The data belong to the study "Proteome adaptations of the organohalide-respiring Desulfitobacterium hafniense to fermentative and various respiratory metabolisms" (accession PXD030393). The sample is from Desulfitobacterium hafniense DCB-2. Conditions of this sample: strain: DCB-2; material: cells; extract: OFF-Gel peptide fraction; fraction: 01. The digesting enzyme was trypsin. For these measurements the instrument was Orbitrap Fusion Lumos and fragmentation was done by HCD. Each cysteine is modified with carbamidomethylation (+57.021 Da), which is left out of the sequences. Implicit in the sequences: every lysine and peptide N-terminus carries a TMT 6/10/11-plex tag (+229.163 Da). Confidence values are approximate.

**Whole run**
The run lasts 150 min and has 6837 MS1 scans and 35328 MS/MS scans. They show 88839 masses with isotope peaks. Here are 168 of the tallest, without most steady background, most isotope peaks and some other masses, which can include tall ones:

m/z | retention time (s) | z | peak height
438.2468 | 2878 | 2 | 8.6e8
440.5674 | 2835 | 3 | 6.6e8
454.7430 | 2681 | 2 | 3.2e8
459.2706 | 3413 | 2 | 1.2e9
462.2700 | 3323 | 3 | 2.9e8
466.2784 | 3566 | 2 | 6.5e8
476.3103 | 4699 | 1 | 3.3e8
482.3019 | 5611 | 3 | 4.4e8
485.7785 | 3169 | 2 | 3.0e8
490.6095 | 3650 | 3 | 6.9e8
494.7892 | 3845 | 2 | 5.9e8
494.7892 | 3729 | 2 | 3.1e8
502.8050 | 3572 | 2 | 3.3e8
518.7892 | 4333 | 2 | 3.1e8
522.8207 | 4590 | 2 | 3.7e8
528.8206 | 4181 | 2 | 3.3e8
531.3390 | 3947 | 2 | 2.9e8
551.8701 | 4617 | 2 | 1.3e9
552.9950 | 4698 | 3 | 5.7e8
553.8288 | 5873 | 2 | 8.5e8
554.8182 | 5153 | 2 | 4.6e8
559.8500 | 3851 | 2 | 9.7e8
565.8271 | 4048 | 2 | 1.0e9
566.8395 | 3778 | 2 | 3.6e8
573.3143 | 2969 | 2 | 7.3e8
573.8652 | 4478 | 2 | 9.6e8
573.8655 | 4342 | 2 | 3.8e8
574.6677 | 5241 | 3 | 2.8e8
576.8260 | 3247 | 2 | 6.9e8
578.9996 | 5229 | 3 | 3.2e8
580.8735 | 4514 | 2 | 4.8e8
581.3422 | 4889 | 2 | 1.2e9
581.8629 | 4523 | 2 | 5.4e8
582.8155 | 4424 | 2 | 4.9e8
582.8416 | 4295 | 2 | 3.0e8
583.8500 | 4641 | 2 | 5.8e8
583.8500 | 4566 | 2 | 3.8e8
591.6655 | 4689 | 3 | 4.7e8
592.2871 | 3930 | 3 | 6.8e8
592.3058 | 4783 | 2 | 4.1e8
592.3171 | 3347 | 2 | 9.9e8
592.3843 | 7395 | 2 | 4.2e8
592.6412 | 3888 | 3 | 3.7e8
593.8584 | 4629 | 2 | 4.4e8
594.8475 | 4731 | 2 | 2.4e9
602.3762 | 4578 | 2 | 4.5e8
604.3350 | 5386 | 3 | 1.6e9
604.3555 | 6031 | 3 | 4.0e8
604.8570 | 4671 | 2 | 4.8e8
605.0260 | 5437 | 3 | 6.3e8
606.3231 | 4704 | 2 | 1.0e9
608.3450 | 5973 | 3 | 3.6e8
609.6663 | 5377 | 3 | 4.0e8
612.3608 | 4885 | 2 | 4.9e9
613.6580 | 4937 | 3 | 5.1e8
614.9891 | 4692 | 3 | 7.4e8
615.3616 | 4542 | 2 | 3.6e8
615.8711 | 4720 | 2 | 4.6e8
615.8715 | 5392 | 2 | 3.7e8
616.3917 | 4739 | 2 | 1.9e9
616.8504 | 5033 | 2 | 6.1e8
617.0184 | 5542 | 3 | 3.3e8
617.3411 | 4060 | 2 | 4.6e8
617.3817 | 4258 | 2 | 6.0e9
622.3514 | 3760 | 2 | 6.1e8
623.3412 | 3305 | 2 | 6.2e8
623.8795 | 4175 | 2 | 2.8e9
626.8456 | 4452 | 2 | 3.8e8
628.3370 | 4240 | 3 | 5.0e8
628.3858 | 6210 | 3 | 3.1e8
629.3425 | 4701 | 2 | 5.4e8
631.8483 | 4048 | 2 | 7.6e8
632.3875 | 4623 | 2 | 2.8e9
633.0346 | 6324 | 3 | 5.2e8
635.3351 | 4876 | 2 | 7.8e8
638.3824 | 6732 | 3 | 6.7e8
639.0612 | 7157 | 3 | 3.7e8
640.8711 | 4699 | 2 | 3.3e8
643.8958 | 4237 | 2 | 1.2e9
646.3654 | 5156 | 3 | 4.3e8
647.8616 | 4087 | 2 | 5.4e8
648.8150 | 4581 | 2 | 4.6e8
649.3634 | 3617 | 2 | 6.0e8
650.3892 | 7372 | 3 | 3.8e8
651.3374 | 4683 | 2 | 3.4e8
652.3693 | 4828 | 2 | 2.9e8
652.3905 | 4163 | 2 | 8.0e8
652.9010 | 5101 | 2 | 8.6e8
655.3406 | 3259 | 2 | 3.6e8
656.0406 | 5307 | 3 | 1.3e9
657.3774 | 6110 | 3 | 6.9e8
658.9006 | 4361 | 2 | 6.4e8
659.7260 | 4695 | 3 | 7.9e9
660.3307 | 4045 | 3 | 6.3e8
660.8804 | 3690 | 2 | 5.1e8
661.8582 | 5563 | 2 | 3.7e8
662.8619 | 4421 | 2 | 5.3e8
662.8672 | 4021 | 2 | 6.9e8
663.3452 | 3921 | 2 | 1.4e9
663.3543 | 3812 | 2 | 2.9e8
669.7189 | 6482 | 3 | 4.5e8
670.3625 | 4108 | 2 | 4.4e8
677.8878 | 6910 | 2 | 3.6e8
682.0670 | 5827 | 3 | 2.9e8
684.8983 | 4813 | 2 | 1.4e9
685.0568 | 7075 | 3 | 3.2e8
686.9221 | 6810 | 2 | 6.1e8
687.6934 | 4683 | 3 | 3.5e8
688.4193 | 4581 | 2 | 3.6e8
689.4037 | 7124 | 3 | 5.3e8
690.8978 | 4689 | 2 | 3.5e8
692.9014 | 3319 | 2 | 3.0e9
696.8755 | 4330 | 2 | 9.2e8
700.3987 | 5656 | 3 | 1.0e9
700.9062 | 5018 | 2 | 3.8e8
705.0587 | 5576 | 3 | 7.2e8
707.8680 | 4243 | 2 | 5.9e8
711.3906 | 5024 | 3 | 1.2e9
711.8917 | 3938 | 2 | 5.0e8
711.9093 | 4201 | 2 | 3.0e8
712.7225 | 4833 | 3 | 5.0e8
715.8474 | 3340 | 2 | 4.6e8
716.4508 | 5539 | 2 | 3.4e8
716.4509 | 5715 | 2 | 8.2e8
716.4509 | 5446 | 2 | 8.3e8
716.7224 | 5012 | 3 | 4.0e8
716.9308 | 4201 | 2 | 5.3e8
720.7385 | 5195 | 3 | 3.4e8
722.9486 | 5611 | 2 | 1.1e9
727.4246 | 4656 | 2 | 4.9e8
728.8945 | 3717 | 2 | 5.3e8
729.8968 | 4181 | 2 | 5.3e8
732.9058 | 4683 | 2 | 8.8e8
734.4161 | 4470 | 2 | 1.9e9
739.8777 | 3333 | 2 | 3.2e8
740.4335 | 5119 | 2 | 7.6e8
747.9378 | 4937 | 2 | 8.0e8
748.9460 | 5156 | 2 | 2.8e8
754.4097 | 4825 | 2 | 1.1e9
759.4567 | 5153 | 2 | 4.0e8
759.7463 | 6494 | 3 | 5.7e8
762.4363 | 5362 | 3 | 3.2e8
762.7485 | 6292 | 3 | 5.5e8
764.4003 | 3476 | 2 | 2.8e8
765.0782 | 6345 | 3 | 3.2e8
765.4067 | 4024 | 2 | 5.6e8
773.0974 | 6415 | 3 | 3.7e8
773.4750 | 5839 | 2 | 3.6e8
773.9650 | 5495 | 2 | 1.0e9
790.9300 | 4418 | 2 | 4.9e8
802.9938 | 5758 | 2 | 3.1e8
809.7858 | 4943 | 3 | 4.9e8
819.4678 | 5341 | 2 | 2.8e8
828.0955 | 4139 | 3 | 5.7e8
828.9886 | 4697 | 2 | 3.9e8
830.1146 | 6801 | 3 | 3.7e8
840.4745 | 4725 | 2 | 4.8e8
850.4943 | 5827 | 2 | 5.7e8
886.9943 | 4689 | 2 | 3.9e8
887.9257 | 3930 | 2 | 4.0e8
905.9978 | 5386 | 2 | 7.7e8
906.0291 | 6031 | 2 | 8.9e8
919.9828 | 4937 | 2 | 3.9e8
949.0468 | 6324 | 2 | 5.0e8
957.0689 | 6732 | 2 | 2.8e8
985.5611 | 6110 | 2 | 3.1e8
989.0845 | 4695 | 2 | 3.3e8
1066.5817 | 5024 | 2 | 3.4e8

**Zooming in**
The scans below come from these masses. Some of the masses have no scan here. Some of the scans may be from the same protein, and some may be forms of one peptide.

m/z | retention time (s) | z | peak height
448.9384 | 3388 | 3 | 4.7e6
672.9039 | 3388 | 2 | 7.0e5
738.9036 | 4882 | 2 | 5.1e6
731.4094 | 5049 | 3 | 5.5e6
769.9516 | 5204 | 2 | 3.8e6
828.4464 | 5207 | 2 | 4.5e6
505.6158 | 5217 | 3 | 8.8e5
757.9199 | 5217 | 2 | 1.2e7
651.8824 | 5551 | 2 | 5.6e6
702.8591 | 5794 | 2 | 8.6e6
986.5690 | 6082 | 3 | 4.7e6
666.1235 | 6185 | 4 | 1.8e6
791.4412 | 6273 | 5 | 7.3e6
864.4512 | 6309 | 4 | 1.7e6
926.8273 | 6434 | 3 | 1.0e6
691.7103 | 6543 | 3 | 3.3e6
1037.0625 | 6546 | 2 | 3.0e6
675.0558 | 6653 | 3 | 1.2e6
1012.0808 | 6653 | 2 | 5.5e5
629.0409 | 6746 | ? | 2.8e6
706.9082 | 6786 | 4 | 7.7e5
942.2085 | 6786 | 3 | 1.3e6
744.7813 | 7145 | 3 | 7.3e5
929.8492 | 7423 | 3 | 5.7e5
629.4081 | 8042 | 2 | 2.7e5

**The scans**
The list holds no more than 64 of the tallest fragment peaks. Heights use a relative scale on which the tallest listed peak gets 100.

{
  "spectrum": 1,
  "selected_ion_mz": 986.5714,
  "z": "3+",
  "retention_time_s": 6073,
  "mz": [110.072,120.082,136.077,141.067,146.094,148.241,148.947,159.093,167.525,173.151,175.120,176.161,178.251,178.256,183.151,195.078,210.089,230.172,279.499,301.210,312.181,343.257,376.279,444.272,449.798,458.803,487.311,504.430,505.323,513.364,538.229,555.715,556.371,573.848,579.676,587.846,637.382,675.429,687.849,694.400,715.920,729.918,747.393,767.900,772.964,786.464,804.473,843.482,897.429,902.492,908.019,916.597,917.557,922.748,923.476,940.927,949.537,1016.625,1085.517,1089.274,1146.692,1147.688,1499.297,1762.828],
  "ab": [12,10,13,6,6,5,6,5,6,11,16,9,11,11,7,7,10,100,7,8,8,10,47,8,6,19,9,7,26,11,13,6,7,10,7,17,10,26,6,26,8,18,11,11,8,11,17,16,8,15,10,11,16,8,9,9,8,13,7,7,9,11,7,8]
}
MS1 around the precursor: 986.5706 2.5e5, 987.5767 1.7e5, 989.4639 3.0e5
Possible identities:
- TLKDEEVNALNQQVLEGIEK | 0.99
Peak labels: 230.172 cleaved tag | 376.279 y1+ | 694.400 b8++ | 505.323 y2+ | 675.429 y4+ | 458.803 b4++ | 729.918 b9++ | 804.473 y5+ | 587.846 b6++ | 917.557 y6+ | 843.482 b11++ | 1016.625 y7+ | 916.597 b4+ | 786.464 b10++ | 637.382 b7++ | 487.311 y2-H2O+ | 449.798 b4-H2O++

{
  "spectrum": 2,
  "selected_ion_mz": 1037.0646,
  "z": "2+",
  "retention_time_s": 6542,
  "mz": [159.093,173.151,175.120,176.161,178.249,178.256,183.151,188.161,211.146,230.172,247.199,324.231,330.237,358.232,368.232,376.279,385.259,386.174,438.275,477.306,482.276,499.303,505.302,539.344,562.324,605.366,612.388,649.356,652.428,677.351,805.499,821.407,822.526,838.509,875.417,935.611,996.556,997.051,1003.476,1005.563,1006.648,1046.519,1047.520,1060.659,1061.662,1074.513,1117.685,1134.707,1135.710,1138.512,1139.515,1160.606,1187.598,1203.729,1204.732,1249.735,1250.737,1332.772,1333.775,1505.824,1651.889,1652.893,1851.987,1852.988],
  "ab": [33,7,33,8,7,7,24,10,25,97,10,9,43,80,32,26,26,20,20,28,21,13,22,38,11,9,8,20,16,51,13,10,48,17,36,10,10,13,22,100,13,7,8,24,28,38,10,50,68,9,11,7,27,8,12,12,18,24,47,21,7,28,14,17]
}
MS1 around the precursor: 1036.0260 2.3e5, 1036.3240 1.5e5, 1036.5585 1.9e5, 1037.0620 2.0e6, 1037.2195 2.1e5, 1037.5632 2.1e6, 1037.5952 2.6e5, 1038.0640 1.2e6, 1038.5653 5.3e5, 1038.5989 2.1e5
Possible identities:
- QFGDM[Oxidation]DQAIPLLNPLR | 0.99
Peak labels: 230.172 cleaved tag | 358.232 b1+ | 1135.710 y10+ isotope | 677.351 b4+ | 1134.707 y10+ | 822.526 y7+ | 330.237 a1+ | 1074.513 b8-CH4SO+ | 875.417 b6-CH4SO+ | 175.120 y1+ | 368.232 y3-NH3+ | 477.306 a2+ | 1187.598 b9-CH4SO+ | 385.259 y3+ | 1332.772 y12-CH4SO+ | 505.302 b2+ | 1003.476 b7-CH4SO+ | 482.276 y4-NH3+ | 649.356 a4+ | 438.275 int. PLLN | 1250.737 y11+ isotope | 499.303 y4+ | 1006.648 y9+ | 805.499 y7-NH3+ | 1249.735 y11+ | 1139.515 b8+ isotope | 562.324 b3+ | 1117.685 y10-NH3+ | 935.611 y8+ | 324.231 int. IPL | 1138.512 b8+ | 612.388 y5+ | 1651.889 y15-CH4SO+

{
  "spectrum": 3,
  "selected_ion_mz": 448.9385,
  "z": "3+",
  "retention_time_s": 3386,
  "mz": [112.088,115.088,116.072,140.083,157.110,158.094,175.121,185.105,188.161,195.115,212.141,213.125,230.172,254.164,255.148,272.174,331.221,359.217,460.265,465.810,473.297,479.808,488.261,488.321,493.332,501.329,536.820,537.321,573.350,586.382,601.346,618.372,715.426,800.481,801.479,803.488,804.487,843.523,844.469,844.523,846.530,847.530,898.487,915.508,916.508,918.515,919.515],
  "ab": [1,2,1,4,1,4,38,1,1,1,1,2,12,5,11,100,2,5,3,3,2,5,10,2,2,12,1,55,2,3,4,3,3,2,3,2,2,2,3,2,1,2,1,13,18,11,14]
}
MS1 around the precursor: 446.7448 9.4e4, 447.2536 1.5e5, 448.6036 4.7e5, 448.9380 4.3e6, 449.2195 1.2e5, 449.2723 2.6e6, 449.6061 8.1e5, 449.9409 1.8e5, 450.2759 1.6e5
Possible identities:
- EELKDPR | 0.98
Peak labels: 272.174 y2+ | 537.321 b5++ | 175.121 y1+ | 230.172 cleaved tag | 255.148 y2-NH3+ | 488.261 b2+ | 254.164 y2-H2O+ | 359.217 b1+ | 479.808 b4++ | 601.346 b3+ | 158.094 y1-NH3+ | 715.426 int. ELKD | 460.265 a2+ | 586.382 int. LKD | 331.221 a1+ | 573.350 a3+ | 473.297 int. KD | 157.110 y1-H2O+ | 112.088 Imm-R-NH3

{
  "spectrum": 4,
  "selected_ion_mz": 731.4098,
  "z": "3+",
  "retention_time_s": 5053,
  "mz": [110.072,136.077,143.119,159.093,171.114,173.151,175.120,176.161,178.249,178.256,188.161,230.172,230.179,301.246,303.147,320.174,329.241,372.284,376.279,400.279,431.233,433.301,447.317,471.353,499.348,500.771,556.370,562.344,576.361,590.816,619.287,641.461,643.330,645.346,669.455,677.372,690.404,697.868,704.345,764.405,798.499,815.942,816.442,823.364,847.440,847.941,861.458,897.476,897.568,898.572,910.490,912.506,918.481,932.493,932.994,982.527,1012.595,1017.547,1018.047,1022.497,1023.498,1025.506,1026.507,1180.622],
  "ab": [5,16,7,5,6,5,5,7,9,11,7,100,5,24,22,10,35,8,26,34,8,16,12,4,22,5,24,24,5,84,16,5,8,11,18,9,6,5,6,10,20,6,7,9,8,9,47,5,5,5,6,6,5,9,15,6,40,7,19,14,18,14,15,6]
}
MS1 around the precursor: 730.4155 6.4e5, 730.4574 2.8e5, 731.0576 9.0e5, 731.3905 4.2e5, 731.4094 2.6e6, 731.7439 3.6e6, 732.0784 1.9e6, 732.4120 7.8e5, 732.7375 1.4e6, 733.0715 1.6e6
Possible identities:
- VAVGLEVDYRPSDEGK | 0.99
Peak labels: 230.172 cleaved tag | 590.816 y8++ | 861.458 y6+ | 1012.595 b8+ | 329.241 b1+ | 400.279 b2+ | 376.279 y1+ | 556.370 b4+ | 562.344 y3+ | 301.246 a1+ | 499.348 b3+ | 798.499 b6+ | 669.455 b5+ | 433.301 y2+ | 136.077 Imm-Y | 932.994 y15++ isotope | 320.174 int. YR | 764.405 y5+ | 847.941 y13++ isotope | 932.493 y15++ | 677.372 y4+ | 431.233 y6++ | 847.440 y13++ | 372.284 a2+ | 143.119 int. AV-CO | 816.442 b13++ isotope | 815.942 b13++ | 171.114 int. AV | 1180.622 y8+ | 898.572 b7+ isotope | 897.568 b7+ | 500.771 y7-NH3++ | 641.461 a5+ | 697.868 y10++ | 471.353 a3+

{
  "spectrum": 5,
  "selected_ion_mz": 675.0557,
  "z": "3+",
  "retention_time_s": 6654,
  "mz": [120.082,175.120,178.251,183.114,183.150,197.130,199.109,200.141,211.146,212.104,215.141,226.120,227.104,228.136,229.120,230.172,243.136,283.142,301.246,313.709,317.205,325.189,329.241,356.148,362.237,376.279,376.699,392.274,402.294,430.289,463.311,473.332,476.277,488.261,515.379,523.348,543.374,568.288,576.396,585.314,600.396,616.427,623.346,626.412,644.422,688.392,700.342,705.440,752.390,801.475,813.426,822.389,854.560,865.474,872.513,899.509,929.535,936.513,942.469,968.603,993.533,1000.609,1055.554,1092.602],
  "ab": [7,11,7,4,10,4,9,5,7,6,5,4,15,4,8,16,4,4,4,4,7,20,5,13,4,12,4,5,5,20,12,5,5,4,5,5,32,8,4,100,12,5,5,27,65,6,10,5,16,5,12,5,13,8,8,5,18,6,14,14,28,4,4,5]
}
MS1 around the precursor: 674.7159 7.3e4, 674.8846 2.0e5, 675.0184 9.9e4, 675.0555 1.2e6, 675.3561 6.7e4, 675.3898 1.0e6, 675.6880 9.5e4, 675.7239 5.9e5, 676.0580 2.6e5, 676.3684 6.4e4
Possible identities:
- SLLTPLNLEIDPNAQR | 0.99
Peak labels: 585.314 y5+ | 644.422 b4+ | 543.374 b3+ | 626.412 b4-H2O+ | 430.289 b2+ | 325.189 int. PLN | 230.172 cleaved tag | 968.603 b7+ | 942.469 y8+ | 854.560 b6+ | 813.426 y7+ | 175.120 y1+ | 700.342 y6+ | 183.150 int. PL-CO | 199.109 int. TP | 568.288 y5-NH3+ | 229.120 int. ID | 317.205 b1+ | 211.146 int. PL | 212.104 int. PN | 200.141 int. LN-CO | 215.141 int. LT | 616.427 a4+ | 402.294 a2+ | 515.379 a3+ | 1055.554 y9+ | 488.261 y4+ | 243.136 int. LE | 197.130 int. LT-H2O | 228.136 int. LN | 283.142 int. PNA

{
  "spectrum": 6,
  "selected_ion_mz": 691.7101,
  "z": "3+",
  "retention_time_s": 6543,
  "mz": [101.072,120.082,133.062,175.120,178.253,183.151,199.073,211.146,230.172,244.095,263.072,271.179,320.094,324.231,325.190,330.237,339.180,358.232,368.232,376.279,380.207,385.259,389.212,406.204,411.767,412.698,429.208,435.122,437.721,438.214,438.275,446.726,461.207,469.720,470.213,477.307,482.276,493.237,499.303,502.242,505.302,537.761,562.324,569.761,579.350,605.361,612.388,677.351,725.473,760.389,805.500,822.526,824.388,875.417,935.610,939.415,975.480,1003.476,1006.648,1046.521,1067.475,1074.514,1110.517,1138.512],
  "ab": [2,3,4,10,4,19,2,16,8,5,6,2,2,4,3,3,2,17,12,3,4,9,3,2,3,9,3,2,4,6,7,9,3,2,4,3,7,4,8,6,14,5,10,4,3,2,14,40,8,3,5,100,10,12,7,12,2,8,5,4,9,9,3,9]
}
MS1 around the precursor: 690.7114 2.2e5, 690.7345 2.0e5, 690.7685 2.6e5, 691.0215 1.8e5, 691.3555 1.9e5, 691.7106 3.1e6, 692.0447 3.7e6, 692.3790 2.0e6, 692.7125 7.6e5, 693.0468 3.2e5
The same neutral mass as scan 2, in a different charge state and at about the same time. The peaks in common include scan 2's b8+, y1+, y3+, y4+, y5+, y7+, y8+ and y9+.
Possible identities:
- QFGDM[Oxidation]DQAIPLLNPLR | 0.99
Peak labels: 822.526 y7+ | 677.351 b4+ | 183.151 int. IP-CO | 358.232 b1+ | 211.146 int. IP | 505.302 b2+ | 612.388 y5+ | 368.232 y3-NH3+ | 939.415 b6+ | 875.417 b6-CH4SO+ | 562.324 b3+ | 824.388 b5+ | 175.120 y1+ | 385.259 y3+ | 1138.512 b8+ | 1067.475 b7+ | 1074.514 b8-CH4SO+ | 499.303 y4+ | 1003.476 b7-CH4SO+ | 230.172 cleaved tag | 725.473 y6+ | 935.610 y8+ | 438.275 int. PLLN | 482.276 y4-NH3+ | 263.072 int. DM[Oxidation] | 1006.648 y9+ | 805.500 y7-NH3+ | 244.095 int. DQ | 324.231 int. IPL | 120.082 Imm-F | 760.389 b5-CH4SO+ | 1110.517 a8+ | 330.237 a1+ | 477.307 a2+ | 325.190 int. LNP | 411.767 y7++ | 320.094 int. GDM[Oxidation] | 101.072 Imm-Q | 271.179 y2-NH3+ | 435.122 int. GDM[Oxidation]D

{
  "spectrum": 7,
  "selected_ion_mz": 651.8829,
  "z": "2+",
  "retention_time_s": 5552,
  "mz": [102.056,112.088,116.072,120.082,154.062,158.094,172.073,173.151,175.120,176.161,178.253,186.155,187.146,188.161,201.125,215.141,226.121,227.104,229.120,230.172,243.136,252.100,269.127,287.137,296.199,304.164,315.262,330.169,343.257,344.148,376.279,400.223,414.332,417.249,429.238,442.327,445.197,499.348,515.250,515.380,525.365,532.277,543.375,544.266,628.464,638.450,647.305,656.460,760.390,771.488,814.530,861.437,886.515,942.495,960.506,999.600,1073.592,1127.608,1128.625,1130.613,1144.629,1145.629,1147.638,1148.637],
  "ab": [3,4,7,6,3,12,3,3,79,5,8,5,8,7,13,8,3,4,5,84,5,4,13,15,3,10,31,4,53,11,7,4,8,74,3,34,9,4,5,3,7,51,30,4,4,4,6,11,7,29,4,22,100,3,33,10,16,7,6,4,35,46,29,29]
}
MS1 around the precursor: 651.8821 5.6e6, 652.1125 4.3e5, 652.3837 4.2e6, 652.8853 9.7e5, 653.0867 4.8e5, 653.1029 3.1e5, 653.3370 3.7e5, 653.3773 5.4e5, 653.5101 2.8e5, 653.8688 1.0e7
Possible identities:
- LVTLDDIER | 0.99
Peak labels: 886.515 b6+ | 230.172 cleaved tag | 175.120 y1+ | 417.249 y3+ | 343.257 b1+ | 532.277 y4+ | 442.327 b2+ | 960.506 y8+ | 315.262 a1+ | 543.375 b3+ | 771.488 b5+ | 861.437 y7+ | 287.137 y2-NH3+ | 201.125 int. VT | 158.094 y1-NH3+ | 656.460 b4+ | 344.148 int. LDD | 999.600 b7+ | 304.164 y2+ | 445.197 int. TLDD | 414.332 a2+ | 187.146 int. TL-CO | 215.141 int. TL | 525.365 b3-H2O+ | 760.390 y6+ | 647.305 y5+ | 243.136 int. IE | 229.120 int. LD | 515.250 y4-NH3+ | 400.223 y3-NH3+ | 330.169 int. TLD | 112.088 Imm-R-NH3 | 628.464 a4+ | 638.450 b4-H2O+ | 102.056 Imm-E | 429.238 int. VTLD | 515.380 a3+ | 942.495 y8-H2O+

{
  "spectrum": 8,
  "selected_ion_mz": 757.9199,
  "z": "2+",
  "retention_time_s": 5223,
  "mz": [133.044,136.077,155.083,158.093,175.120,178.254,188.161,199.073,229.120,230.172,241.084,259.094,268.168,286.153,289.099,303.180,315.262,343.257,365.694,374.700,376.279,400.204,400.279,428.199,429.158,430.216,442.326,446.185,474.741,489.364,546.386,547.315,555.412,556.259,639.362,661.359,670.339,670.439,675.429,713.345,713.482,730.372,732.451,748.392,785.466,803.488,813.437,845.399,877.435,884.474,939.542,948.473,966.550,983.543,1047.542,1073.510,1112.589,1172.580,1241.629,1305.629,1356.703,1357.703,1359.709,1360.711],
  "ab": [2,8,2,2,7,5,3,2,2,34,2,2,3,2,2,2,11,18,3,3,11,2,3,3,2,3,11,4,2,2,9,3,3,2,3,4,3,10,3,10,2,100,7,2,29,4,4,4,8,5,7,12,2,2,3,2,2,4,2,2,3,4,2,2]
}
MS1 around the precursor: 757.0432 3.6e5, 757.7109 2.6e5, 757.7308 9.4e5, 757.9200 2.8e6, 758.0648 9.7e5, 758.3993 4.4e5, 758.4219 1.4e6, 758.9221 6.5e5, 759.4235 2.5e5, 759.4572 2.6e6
Possible identities:
- IVLDDPGLCQR | 0.99
Peak labels: 730.372 y6+ | 230.172 cleaved tag | 785.466 b5+ | 343.257 b1+ | 442.326 b2+ | 315.262 a1+ | 670.439 b4+ | 713.345 y6-NH3+ | 939.542 b7+ | 175.120 y1+ | 845.399 y7+ | 446.185 y3-NH3+ | 1172.580 y10+ | 555.412 b3+ | 428.199 int. PGLC | 268.168 int. PGL | 289.099 int. CQ | 286.153 y2-NH3+ | 1073.510 y9+ | 303.180 y2+ | 556.259 int. PGLCQ | 158.093 y1-NH3+ | 133.044 Imm-C(cam) | 155.083 int. PG | 229.120 int. LD

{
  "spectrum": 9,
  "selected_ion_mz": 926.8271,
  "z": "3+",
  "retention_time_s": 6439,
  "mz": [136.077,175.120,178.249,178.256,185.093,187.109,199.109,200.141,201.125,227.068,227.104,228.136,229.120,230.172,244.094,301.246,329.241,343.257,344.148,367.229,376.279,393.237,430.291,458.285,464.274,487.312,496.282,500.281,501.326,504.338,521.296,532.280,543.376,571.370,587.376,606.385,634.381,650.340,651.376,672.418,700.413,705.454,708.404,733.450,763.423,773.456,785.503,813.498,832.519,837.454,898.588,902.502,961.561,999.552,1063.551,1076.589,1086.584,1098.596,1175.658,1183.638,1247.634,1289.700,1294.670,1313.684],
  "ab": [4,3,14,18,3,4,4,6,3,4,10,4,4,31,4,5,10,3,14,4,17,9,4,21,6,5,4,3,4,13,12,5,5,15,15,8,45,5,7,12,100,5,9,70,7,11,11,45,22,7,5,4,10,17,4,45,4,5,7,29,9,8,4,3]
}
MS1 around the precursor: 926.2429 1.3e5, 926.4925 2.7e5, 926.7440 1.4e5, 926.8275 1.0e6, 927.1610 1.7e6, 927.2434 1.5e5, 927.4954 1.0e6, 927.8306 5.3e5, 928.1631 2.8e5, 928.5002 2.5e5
Possible identities:
- YAGLVVEDVNIEPSPEWM[Oxidation]QK | 0.99
Peak labels: 733.450 b5+ | 634.381 b4+ | 1076.589 b8+ | 230.172 cleaved tag | 1183.638 y8-CH4SO+ | 832.519 b6+ | 999.552 y6-CH4SO+ | 376.279 y1+ | 587.376 y3-CH4SO+ | 344.148 int. VED | 504.338 y2+ | 521.296 b3+ | 773.456 y4-CH4SO+ | 961.561 b7+ | 393.237 b1+ | 1247.634 y8+ | 606.385 a4+ | 1289.700 b10+ | 651.376 y3+ | 1175.658 b9+ | 837.454 y4+ | 464.274 b2+ | 532.280 y6++ | 705.454 a5+ | 487.312 y2-NH3+ | 1086.584 y7-CH4SO+ | 1063.551 y6+ | 902.502 y5-CH4SO+ | 136.077 Imm-Y | 500.281 y6-CH4SO++

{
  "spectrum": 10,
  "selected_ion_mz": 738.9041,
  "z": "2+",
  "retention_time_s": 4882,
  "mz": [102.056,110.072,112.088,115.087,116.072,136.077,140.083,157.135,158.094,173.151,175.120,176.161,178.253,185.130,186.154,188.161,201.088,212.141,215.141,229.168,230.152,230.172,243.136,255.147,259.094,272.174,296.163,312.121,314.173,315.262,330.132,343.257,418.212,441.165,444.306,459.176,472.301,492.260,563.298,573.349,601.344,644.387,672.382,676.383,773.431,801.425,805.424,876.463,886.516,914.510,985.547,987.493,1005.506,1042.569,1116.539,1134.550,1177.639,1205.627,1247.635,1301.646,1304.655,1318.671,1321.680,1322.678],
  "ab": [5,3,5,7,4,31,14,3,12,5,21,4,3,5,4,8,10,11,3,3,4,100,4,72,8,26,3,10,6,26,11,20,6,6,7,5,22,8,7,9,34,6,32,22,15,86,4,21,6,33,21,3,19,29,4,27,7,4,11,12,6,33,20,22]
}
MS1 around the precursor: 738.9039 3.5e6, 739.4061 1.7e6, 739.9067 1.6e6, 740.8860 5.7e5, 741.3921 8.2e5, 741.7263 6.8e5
Possible identities:
- IEEAELAGYPR | 0.99
Peak labels: 230.172 cleaved tag | 801.425 b5+ | 255.147 y2-NH3+ | 601.344 b3+ | 914.510 b6+ | 672.382 b4+ | 136.077 Imm-Y | 1042.569 b8+ | 1134.550 y10+ | 272.174 y2+ | 315.262 a1+ | 676.383 y6+ | 472.301 b2+ | 876.463 y8+ | 175.120 y1+ | 985.547 b7+ | 343.257 b1+ | 1005.506 y9+ | 773.431 a5+ | 158.094 y1-NH3+ | 330.132 int. EEA | 312.121 int. EEA-H2O | 201.088 int. EA | 573.349 a3+ | 259.094 int. EE | 492.260 y4+ | 563.298 y5+ | 444.306 a2+ | 1177.639 a9+ | 314.173 int. AEL | 886.516 a6+ | 418.212 y3-NH3+ | 644.387 a4+ | 185.130 int. LA | 459.176 int. EEAE | 102.056 Imm-E | 112.088 Imm-R-NH3 | 1116.539 y10-H2O+ | 243.136 int. EL | 805.424 y7+ | 1205.627 b9+ | 987.493 y9-H2O+ | 215.141 int. EL-CO | 296.163 int. AEL-H2O | 157.135 int. LA-CO

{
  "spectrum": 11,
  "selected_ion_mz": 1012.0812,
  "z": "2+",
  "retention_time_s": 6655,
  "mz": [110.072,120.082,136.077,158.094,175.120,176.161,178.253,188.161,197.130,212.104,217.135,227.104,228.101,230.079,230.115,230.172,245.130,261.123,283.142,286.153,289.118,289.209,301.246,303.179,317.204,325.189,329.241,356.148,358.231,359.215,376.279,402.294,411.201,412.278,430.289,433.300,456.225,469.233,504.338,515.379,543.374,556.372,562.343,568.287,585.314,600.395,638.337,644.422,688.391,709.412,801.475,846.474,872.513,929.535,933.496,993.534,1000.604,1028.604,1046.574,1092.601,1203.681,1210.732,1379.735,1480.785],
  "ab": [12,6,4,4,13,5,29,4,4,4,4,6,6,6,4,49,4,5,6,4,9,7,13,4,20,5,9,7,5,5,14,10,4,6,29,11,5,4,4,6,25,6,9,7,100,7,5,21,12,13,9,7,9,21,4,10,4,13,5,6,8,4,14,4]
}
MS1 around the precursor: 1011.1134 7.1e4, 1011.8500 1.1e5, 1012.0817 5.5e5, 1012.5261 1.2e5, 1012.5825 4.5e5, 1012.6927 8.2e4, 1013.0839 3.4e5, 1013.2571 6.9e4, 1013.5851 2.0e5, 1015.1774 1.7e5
Same neutral mass as scan 5, at another charge and at about the same time. Shared peaks include that scan's b1+, b2+, b3+, b4+, y1+ and y5+.
Possible identities:
- SLLTPLNLEIDPNAQR | 0.99
Peak labels: 585.314 y5+ | 230.172 cleaved tag | 430.289 b2+ | 543.374 b3+ | 644.422 b4+ | 317.204 b1+ | 1379.735 y12+ | 175.120 y1+ | 402.294 a2+ | 289.209 a1+ | 568.287 y5-NH3+ | 515.379 a3+ | 283.142 int. PNA | 412.278 b2-H2O+ | 325.189 int. PLN | 1210.732 b9+ | 158.094 y1-NH3+ | 212.104 int. PN | 286.153 y2-NH3+ | 411.201 int. PNAQ | 303.179 y2+ | 1480.785 y13+

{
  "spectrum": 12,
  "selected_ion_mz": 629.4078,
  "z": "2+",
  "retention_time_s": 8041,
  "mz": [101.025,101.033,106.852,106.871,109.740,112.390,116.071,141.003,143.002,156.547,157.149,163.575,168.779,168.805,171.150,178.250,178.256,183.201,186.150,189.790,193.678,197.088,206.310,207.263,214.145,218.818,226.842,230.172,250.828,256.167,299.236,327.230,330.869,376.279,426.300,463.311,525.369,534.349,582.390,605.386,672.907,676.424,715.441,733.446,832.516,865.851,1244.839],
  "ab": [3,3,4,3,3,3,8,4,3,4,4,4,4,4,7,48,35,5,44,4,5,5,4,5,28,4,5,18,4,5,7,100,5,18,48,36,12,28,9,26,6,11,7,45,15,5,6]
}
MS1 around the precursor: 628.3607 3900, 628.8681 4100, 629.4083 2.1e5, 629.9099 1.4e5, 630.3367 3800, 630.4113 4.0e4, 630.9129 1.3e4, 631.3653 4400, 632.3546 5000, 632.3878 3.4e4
Possible identities: unassigned

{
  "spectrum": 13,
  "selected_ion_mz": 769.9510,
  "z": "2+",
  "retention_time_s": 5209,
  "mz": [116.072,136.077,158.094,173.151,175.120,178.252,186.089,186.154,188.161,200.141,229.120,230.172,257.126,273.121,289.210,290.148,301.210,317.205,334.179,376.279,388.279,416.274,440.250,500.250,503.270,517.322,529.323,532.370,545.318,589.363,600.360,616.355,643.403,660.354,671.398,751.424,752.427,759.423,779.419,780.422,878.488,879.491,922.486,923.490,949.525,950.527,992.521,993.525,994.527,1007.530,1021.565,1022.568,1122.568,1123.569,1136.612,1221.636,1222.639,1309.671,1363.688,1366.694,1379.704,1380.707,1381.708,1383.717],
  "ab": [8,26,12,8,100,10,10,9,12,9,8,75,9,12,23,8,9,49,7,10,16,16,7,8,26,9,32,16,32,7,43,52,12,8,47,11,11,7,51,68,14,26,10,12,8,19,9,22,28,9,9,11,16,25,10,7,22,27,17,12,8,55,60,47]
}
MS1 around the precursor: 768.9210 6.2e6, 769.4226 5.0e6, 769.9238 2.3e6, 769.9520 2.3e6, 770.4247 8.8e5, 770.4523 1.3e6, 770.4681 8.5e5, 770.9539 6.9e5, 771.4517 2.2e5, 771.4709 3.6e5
Possible identities:
- SADIYLN[Deamidated]GVK | 0.98
Peak labels: 230.172 cleaved tag | 616.355 b4+ | 779.419 b5+ | 317.205 b1+ | 503.270 b3+ | 136.077 Imm-Y | 289.210 a1+ | 532.370 y3+ | 751.424 a5+ | 376.279 y1+ | 1007.530 b7+

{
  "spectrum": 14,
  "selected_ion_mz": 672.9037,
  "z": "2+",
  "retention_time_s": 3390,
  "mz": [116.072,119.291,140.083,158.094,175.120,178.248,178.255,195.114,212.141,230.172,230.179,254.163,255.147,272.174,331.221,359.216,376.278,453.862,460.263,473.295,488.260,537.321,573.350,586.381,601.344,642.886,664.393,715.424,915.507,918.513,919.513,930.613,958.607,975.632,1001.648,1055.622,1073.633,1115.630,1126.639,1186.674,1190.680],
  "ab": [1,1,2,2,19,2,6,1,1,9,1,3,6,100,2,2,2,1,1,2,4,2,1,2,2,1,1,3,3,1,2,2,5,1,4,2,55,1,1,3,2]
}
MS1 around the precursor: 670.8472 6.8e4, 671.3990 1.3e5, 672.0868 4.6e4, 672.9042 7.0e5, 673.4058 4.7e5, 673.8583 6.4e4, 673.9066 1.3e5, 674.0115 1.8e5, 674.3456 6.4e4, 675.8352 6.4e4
Same neutral mass as scan 3, in a different charge state and at about the same time. The peaks in common include scan 3's b1+, b2+, b3+, b5++, y1+ and y2+.
Possible identities:
- EELKDPR | 0.98
Peak labels: 272.174 y2+ | 1073.633 b5+ | 175.120 y1+ | 230.172 cleaved tag | 255.147 y2-NH3+ | 958.607 b4+ | 488.260 b2+ | 254.163 y2-H2O+ | 715.424 int. ELKD | 537.321 b5++ | 586.381 int. LKD | 601.344 b3+ | 473.295 int. KD | 930.613 a4+ | 359.216 b1+ | 1055.622 b5-H2O+ | 158.094 y1-NH3+ | 331.221 a1+ | 664.393 p-NH3++ | 573.350 a3+ | 460.263 a2+

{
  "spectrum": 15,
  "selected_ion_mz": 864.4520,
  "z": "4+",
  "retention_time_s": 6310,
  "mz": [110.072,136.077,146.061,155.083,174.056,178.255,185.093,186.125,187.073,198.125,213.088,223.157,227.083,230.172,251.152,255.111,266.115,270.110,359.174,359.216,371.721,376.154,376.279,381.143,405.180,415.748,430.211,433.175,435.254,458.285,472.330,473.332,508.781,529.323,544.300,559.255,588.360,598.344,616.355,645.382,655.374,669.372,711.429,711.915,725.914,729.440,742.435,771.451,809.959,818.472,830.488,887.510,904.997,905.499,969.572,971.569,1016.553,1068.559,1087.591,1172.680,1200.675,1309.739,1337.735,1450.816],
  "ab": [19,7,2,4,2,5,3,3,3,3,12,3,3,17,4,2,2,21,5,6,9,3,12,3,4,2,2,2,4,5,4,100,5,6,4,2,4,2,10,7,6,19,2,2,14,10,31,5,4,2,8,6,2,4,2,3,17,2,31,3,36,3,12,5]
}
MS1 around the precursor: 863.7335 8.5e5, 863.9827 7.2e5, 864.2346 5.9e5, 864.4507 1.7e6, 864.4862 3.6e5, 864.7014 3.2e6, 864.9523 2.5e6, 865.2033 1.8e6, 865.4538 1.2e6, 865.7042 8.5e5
Possible identities:
- EVASLTGEALHLPAW[Trp->Kynurenin]AEGSQGPDYPGDPK | 0.85
- anything else | 0.15
Peak labels: 473.332 y2+ | 1200.675 b10+ | 742.435 y5+ | 1087.591 b9+ | 270.110 int. GPD | 669.372 b11++ | 110.072 Imm-H | 1016.553 b8+ | 230.172 cleaved tag | 725.914 b12++ | 376.279 y1+ | 1337.735 b11+ | 213.088 int. PD | 616.355 b4+ | 729.440 b5+ | 371.721 y5++ | 830.488 b6+ | 136.077 Imm-Y | 645.382 y4+ | 529.323 b3+ | 359.216 b1+ | 887.510 b7+ | 1450.816 b12+ | 359.174 int. PAW[Trp->Kynurenin] | 458.285 b2+ | 905.499 y6+ | 155.083 int. GP | 251.152 int. LH | 588.360 y3+ | 809.959 b14++ | 1309.739 a11+ | 223.157 int. LH-CO | 187.073 int. GE | 376.154 int. PDY | 1172.680 a10+ | 185.093 int. PD-CO | 559.255 int. PAW[Trp->Kynurenin]AE | 711.429 b5-H2O+ | 904.997 b15++ | 598.344 b4-H2O+ | 433.175 int. GPDY | 430.211 int. PAW[Trp->Kynurenin]A

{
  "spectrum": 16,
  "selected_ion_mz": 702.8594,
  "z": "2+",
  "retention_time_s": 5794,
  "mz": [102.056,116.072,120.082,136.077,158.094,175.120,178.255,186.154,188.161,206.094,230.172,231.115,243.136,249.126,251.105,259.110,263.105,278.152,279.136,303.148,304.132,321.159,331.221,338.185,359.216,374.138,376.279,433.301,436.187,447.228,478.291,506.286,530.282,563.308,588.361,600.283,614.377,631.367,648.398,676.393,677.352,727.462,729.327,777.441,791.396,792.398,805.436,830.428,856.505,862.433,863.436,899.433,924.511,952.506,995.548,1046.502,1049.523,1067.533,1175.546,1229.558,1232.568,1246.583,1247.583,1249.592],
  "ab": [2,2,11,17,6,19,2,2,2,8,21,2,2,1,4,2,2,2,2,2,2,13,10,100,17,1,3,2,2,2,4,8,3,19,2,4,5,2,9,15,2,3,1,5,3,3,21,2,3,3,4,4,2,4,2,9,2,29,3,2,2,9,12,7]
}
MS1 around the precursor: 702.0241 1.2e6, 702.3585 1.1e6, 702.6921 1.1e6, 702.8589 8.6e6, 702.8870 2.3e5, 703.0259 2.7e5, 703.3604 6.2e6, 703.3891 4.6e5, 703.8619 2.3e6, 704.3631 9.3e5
Possible identities:
- EFGLEFDYR | 0.99
Peak labels: 338.185 y2+ | 1067.533 b7+ | 805.436 b5+ | 230.172 cleaved tag | 175.120 y1+ | 563.308 b3+ | 359.216 b1+ | 136.077 Imm-Y | 676.393 b4+ | 321.159 y2-NH3+ | 120.082 Imm-F | 331.221 a1+ | 1046.502 y8+ | 648.398 a4+ | 506.286 b2+ | 158.094 y1-NH3+ | 777.441 a5+ | 478.291 a2+ | 600.283 y4+ | 899.433 y7+ | 952.506 b6+ | 924.511 a6+ | 436.187 y3-NH3+ | 102.056 Imm-E | 243.136 int. LE | 263.105 int. FD | 1049.523 b7-H2O+ | 447.228 int. FGLE | 729.327 y5+

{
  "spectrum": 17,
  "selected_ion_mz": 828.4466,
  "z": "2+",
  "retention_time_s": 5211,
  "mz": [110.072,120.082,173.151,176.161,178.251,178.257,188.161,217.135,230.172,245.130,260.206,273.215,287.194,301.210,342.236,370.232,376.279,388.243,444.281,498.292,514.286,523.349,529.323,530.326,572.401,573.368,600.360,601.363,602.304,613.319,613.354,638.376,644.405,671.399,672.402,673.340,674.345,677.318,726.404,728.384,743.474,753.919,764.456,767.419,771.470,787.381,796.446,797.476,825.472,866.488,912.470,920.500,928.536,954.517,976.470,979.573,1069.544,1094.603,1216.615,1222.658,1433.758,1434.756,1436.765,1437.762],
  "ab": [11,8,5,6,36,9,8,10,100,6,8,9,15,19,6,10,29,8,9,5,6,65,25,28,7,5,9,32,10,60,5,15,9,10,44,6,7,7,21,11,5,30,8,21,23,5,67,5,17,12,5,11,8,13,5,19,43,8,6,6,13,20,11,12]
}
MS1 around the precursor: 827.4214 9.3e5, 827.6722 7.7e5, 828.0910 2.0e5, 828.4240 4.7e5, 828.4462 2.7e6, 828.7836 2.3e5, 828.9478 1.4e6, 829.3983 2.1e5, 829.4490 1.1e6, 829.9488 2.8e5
Possible identities:
- GM[Oxidation]QDLVEDFK | 0.99
Peak labels: 230.172 cleaved tag | 796.446 p-CH4SO++ | 523.349 y2+ | 613.319 b4-CH4SO+ | 1069.544 b8-CH4SO+ | 376.279 y1+ | 726.404 b5-CH4SO+ | 767.419 y4+ | 979.573 y6+ | 825.472 b6-CH4SO+ | 287.194 b1+ | 638.376 y3+ | 954.517 b7-CH4SO+ | 866.488 y5+ | 370.232 b2-CH4SO+ | 1094.603 y7+ | 120.082 Imm-F | 677.318 b4+ | 1216.615 b9-CH4SO+ | 1222.658 y8+ | 498.292 b3-CH4SO+

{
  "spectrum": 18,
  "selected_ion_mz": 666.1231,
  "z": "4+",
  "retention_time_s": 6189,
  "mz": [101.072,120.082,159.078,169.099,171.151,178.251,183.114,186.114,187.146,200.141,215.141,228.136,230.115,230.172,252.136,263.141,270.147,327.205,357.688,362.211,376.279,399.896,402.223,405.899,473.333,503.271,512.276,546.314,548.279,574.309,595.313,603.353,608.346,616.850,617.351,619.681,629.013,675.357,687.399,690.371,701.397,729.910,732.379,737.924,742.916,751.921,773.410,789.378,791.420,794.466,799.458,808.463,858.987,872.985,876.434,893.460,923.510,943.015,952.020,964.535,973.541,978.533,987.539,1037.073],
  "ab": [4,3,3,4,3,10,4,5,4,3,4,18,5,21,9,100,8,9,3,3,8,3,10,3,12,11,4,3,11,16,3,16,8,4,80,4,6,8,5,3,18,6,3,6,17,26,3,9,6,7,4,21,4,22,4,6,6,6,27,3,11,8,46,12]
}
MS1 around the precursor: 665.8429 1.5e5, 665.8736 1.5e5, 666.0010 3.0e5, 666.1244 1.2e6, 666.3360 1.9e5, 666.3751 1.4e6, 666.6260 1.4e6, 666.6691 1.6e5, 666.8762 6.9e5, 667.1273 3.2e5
Possible identities: unidentified

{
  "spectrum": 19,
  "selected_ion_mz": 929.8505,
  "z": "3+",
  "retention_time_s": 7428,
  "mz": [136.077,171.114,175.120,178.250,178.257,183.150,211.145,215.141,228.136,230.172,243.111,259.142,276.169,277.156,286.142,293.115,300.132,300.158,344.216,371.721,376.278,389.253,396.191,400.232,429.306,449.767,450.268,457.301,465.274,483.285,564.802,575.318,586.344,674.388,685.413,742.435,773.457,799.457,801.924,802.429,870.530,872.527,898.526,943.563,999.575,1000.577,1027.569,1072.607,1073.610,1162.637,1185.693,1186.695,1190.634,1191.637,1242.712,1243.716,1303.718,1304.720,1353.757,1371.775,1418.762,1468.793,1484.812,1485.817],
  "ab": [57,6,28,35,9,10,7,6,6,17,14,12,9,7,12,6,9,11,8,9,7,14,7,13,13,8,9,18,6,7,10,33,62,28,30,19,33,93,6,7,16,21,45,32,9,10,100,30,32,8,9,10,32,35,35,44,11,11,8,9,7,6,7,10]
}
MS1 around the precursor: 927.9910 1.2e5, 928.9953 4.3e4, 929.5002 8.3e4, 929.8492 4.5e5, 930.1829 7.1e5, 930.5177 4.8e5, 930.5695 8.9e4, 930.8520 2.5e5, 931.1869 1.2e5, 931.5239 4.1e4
Possible identities:
- GGIEVGGVEYLNQGLEAVVVGEITR | 0.99
Peak labels: 1027.569 b9+ | 799.457 b7+ | 586.344 b4+ | 136.077 Imm-Y | 898.526 b8+ | 1243.716 y12+ isotope | 1242.712 y12+ | 1191.637 b10+ isotope | 773.457 y7+ | 575.318 y5+ | 1073.610 y10+ isotope | 1190.634 b10+ | 943.563 y9+ | 685.413 b5+ | 1072.607 y10+ | 175.120 y1+ | 674.388 y6+ | 872.527 y8+ | 742.435 b6+ | 457.301 b3+ | 230.172 cleaved tag | 870.530 a8+ | 389.253 y3+ | 243.111 int. NQ | 429.306 a3+ | 259.142 y2-NH3+ | 286.142 int. EVG | 1304.720 b11+ isotope | 300.158 int. GIE | 1303.718 b11+ | 1485.817 y14+ isotope | 1000.577 a9+ isotope | 1186.695 y11+ isotope | 999.575 a9+ | 1185.693 y11+ | 300.132 int. NQG | 276.169 y2+ | 344.216 b2+ | 1162.637 a10+ | 1353.757 y13-NH3+ | 1484.812 y14+ | 277.156 int. YL | 171.114 int. GI | 215.141 int. IT | 228.136 int. LN | 293.115 int. EY

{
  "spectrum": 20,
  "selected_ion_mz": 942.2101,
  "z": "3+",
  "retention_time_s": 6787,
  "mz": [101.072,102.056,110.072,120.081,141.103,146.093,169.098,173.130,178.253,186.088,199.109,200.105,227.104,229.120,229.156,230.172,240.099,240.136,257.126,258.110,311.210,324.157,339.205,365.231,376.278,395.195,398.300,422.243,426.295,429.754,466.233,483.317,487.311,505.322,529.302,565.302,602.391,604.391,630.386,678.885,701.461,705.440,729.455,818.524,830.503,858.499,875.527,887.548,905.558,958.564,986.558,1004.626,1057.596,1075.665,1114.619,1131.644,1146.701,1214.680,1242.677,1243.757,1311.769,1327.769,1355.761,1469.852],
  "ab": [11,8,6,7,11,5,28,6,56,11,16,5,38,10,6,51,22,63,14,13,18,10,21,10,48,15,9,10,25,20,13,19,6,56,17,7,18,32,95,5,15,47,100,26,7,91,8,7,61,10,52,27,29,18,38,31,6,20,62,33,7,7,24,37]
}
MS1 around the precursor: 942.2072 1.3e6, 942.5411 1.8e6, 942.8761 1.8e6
Possible identities:
- PVGFVEQAGQLPEPAAVSLTVEK | 0.99
Peak labels: 729.455 b5+ | 630.386 b4+ | 858.499 b6+ | 240.136 int. PAA | 1242.677 b10+ | 905.558 y6+ | 505.322 y2+ | 986.558 b7+ | 230.172 cleaved tag | 376.278 y1+ | 705.440 y4+ | 227.104 int. PE | 1114.619 b9+ | 1469.852 y12+ | 1243.757 y10+ | 604.391 y3+ | 1057.596 b8+ | 169.098 int. PA | 1004.626 y7+ | 818.524 y5+ | 426.295 b2+ | 1355.761 b11+ | 240.099 int. EQ-H2O | 339.205 int. QLP | 1214.680 a10+ | 483.317 b3+ | 602.391 a4+ | 1075.665 y8+ | 199.109 int. PE-CO | 701.461 a5+ | 395.195 int. PEPA | 257.126 int. QAG | 258.110 int. EQ | 466.233 int. PEPAA | 141.103 int. PA-CO | 186.088 int. GQ | 101.072 Imm-Q | 229.120 int. VE | 958.564 a7+ | 324.157 int. PEP | 398.300 a2+ | 102.056 Imm-E | 565.302 int. PEPAAV | 120.081 Imm-F | 830.503 a6+ | 887.548 y6-H2O+ | 1327.769 a11+ | 1146.701 y9+ | 487.311 y2-H2O+ | 200.105 int. QA

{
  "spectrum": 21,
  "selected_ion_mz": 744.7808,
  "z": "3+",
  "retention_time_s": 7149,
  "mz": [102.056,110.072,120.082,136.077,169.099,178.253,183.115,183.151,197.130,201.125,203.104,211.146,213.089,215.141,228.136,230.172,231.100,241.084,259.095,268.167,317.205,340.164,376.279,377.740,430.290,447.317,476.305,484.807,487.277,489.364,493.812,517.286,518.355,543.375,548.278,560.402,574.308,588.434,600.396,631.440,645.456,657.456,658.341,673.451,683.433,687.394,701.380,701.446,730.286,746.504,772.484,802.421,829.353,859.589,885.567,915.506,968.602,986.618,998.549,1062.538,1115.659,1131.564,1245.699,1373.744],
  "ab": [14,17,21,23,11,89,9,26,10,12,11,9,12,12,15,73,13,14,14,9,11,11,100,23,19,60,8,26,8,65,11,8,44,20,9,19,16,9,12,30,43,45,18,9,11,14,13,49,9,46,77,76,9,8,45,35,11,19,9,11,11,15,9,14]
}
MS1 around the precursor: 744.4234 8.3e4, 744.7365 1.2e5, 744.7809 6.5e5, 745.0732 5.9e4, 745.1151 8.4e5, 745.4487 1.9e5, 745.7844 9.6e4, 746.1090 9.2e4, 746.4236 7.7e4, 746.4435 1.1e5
Possible identities:
- SLLGTALTEEEITGVLK | 0.99
Peak labels: 376.279 y1+ | 772.484 b6+ | 230.172 cleaved tag | 489.364 y2+ | 701.446 b5+ | 746.504 y5+ | 885.567 b7+ | 645.456 y4+ | 543.375 b3+ | 986.618 b8+ | 430.290 b2+ | 102.056 Imm-E | 1373.744 b11+ | 600.396 b4+ | 317.205 b1+ | 1115.659 b9+ | 683.433 b5-H2O+ | 968.602 b8-H2O+ | 673.451 a5+ | 588.434 y3+ | 859.589 y6+

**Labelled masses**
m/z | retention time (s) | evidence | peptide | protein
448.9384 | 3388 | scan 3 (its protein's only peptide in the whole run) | EELKDPR | rbfA (rests on one peptide)
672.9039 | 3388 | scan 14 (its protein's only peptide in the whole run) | EELKDPR | rbfA (rests on one peptide)
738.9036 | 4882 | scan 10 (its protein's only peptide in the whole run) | IEEAELAGYPR | 2-hydroxyglutaryl-CoA dehydratase D-component (B8FVK2) (rests on one peptide)
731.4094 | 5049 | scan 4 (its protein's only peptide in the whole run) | VAVGLEVDYRPSDEGK | Histidinol-phosphatase (B8FT79) (rests on one peptide)
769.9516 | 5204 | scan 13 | SADIYLN[Deamidated]GVK | pheT
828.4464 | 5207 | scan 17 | GM[Oxidation]QDLVEDFK | KRT6A of Homo sapiens (or a close relative), a contaminant
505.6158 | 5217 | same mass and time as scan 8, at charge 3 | IVLDDPGLCQR | pheT
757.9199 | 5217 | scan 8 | IVLDDPGLCQR | pheT
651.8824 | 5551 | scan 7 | LVTLDDIER | pheT
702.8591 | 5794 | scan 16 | EFGLEFDYR | pheT
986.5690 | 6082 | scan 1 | TLKDEEVNALNQQVLEGIEK | pheT
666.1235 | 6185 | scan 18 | unlabelled | -
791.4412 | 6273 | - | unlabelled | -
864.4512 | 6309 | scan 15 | EVASLTGEALHLPAW[Trp->Kynurenin]AEGSQGPDYPGDPK | pheT
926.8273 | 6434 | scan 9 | YAGLVVEDVNIEPSPEWM[Oxidation]QK | pheT
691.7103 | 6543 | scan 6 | QFGDM[Oxidation]DQAIPLLNPLR | pheT
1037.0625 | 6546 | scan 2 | QFGDM[Oxidation]DQAIPLLNPLR | pheT
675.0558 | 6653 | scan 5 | SLLTPLNLEIDPNAQR | -
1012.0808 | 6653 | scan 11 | SLLTPLNLEIDPNAQR | -
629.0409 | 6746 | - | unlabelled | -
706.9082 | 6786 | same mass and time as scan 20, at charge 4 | PVGFVEQAGQLPEPAAVSLTVEK | pheT
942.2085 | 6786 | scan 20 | PVGFVEQAGQLPEPAAVSLTVEK | pheT
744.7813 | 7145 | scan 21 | SLLGTALTEEEITGVLK | pheT
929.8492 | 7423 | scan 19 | GGIEVGGVEYLNQGLEAVVVGEITR | pheT
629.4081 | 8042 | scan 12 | unlabelled | -

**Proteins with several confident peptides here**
- Scans 1, 2, 6, 7, 8, 9, 13, 15, 16, 19, 20 and 21: 11 peptides of Phenylalanine--tRNA ligase beta subunit (pheT, B8G0L9). These scans cover residues 28-52, 183-211, 214-244, 295-303, 396-418, 421-437, 529-544, 633-641, 654-663 and 774-793 of its 801 residues.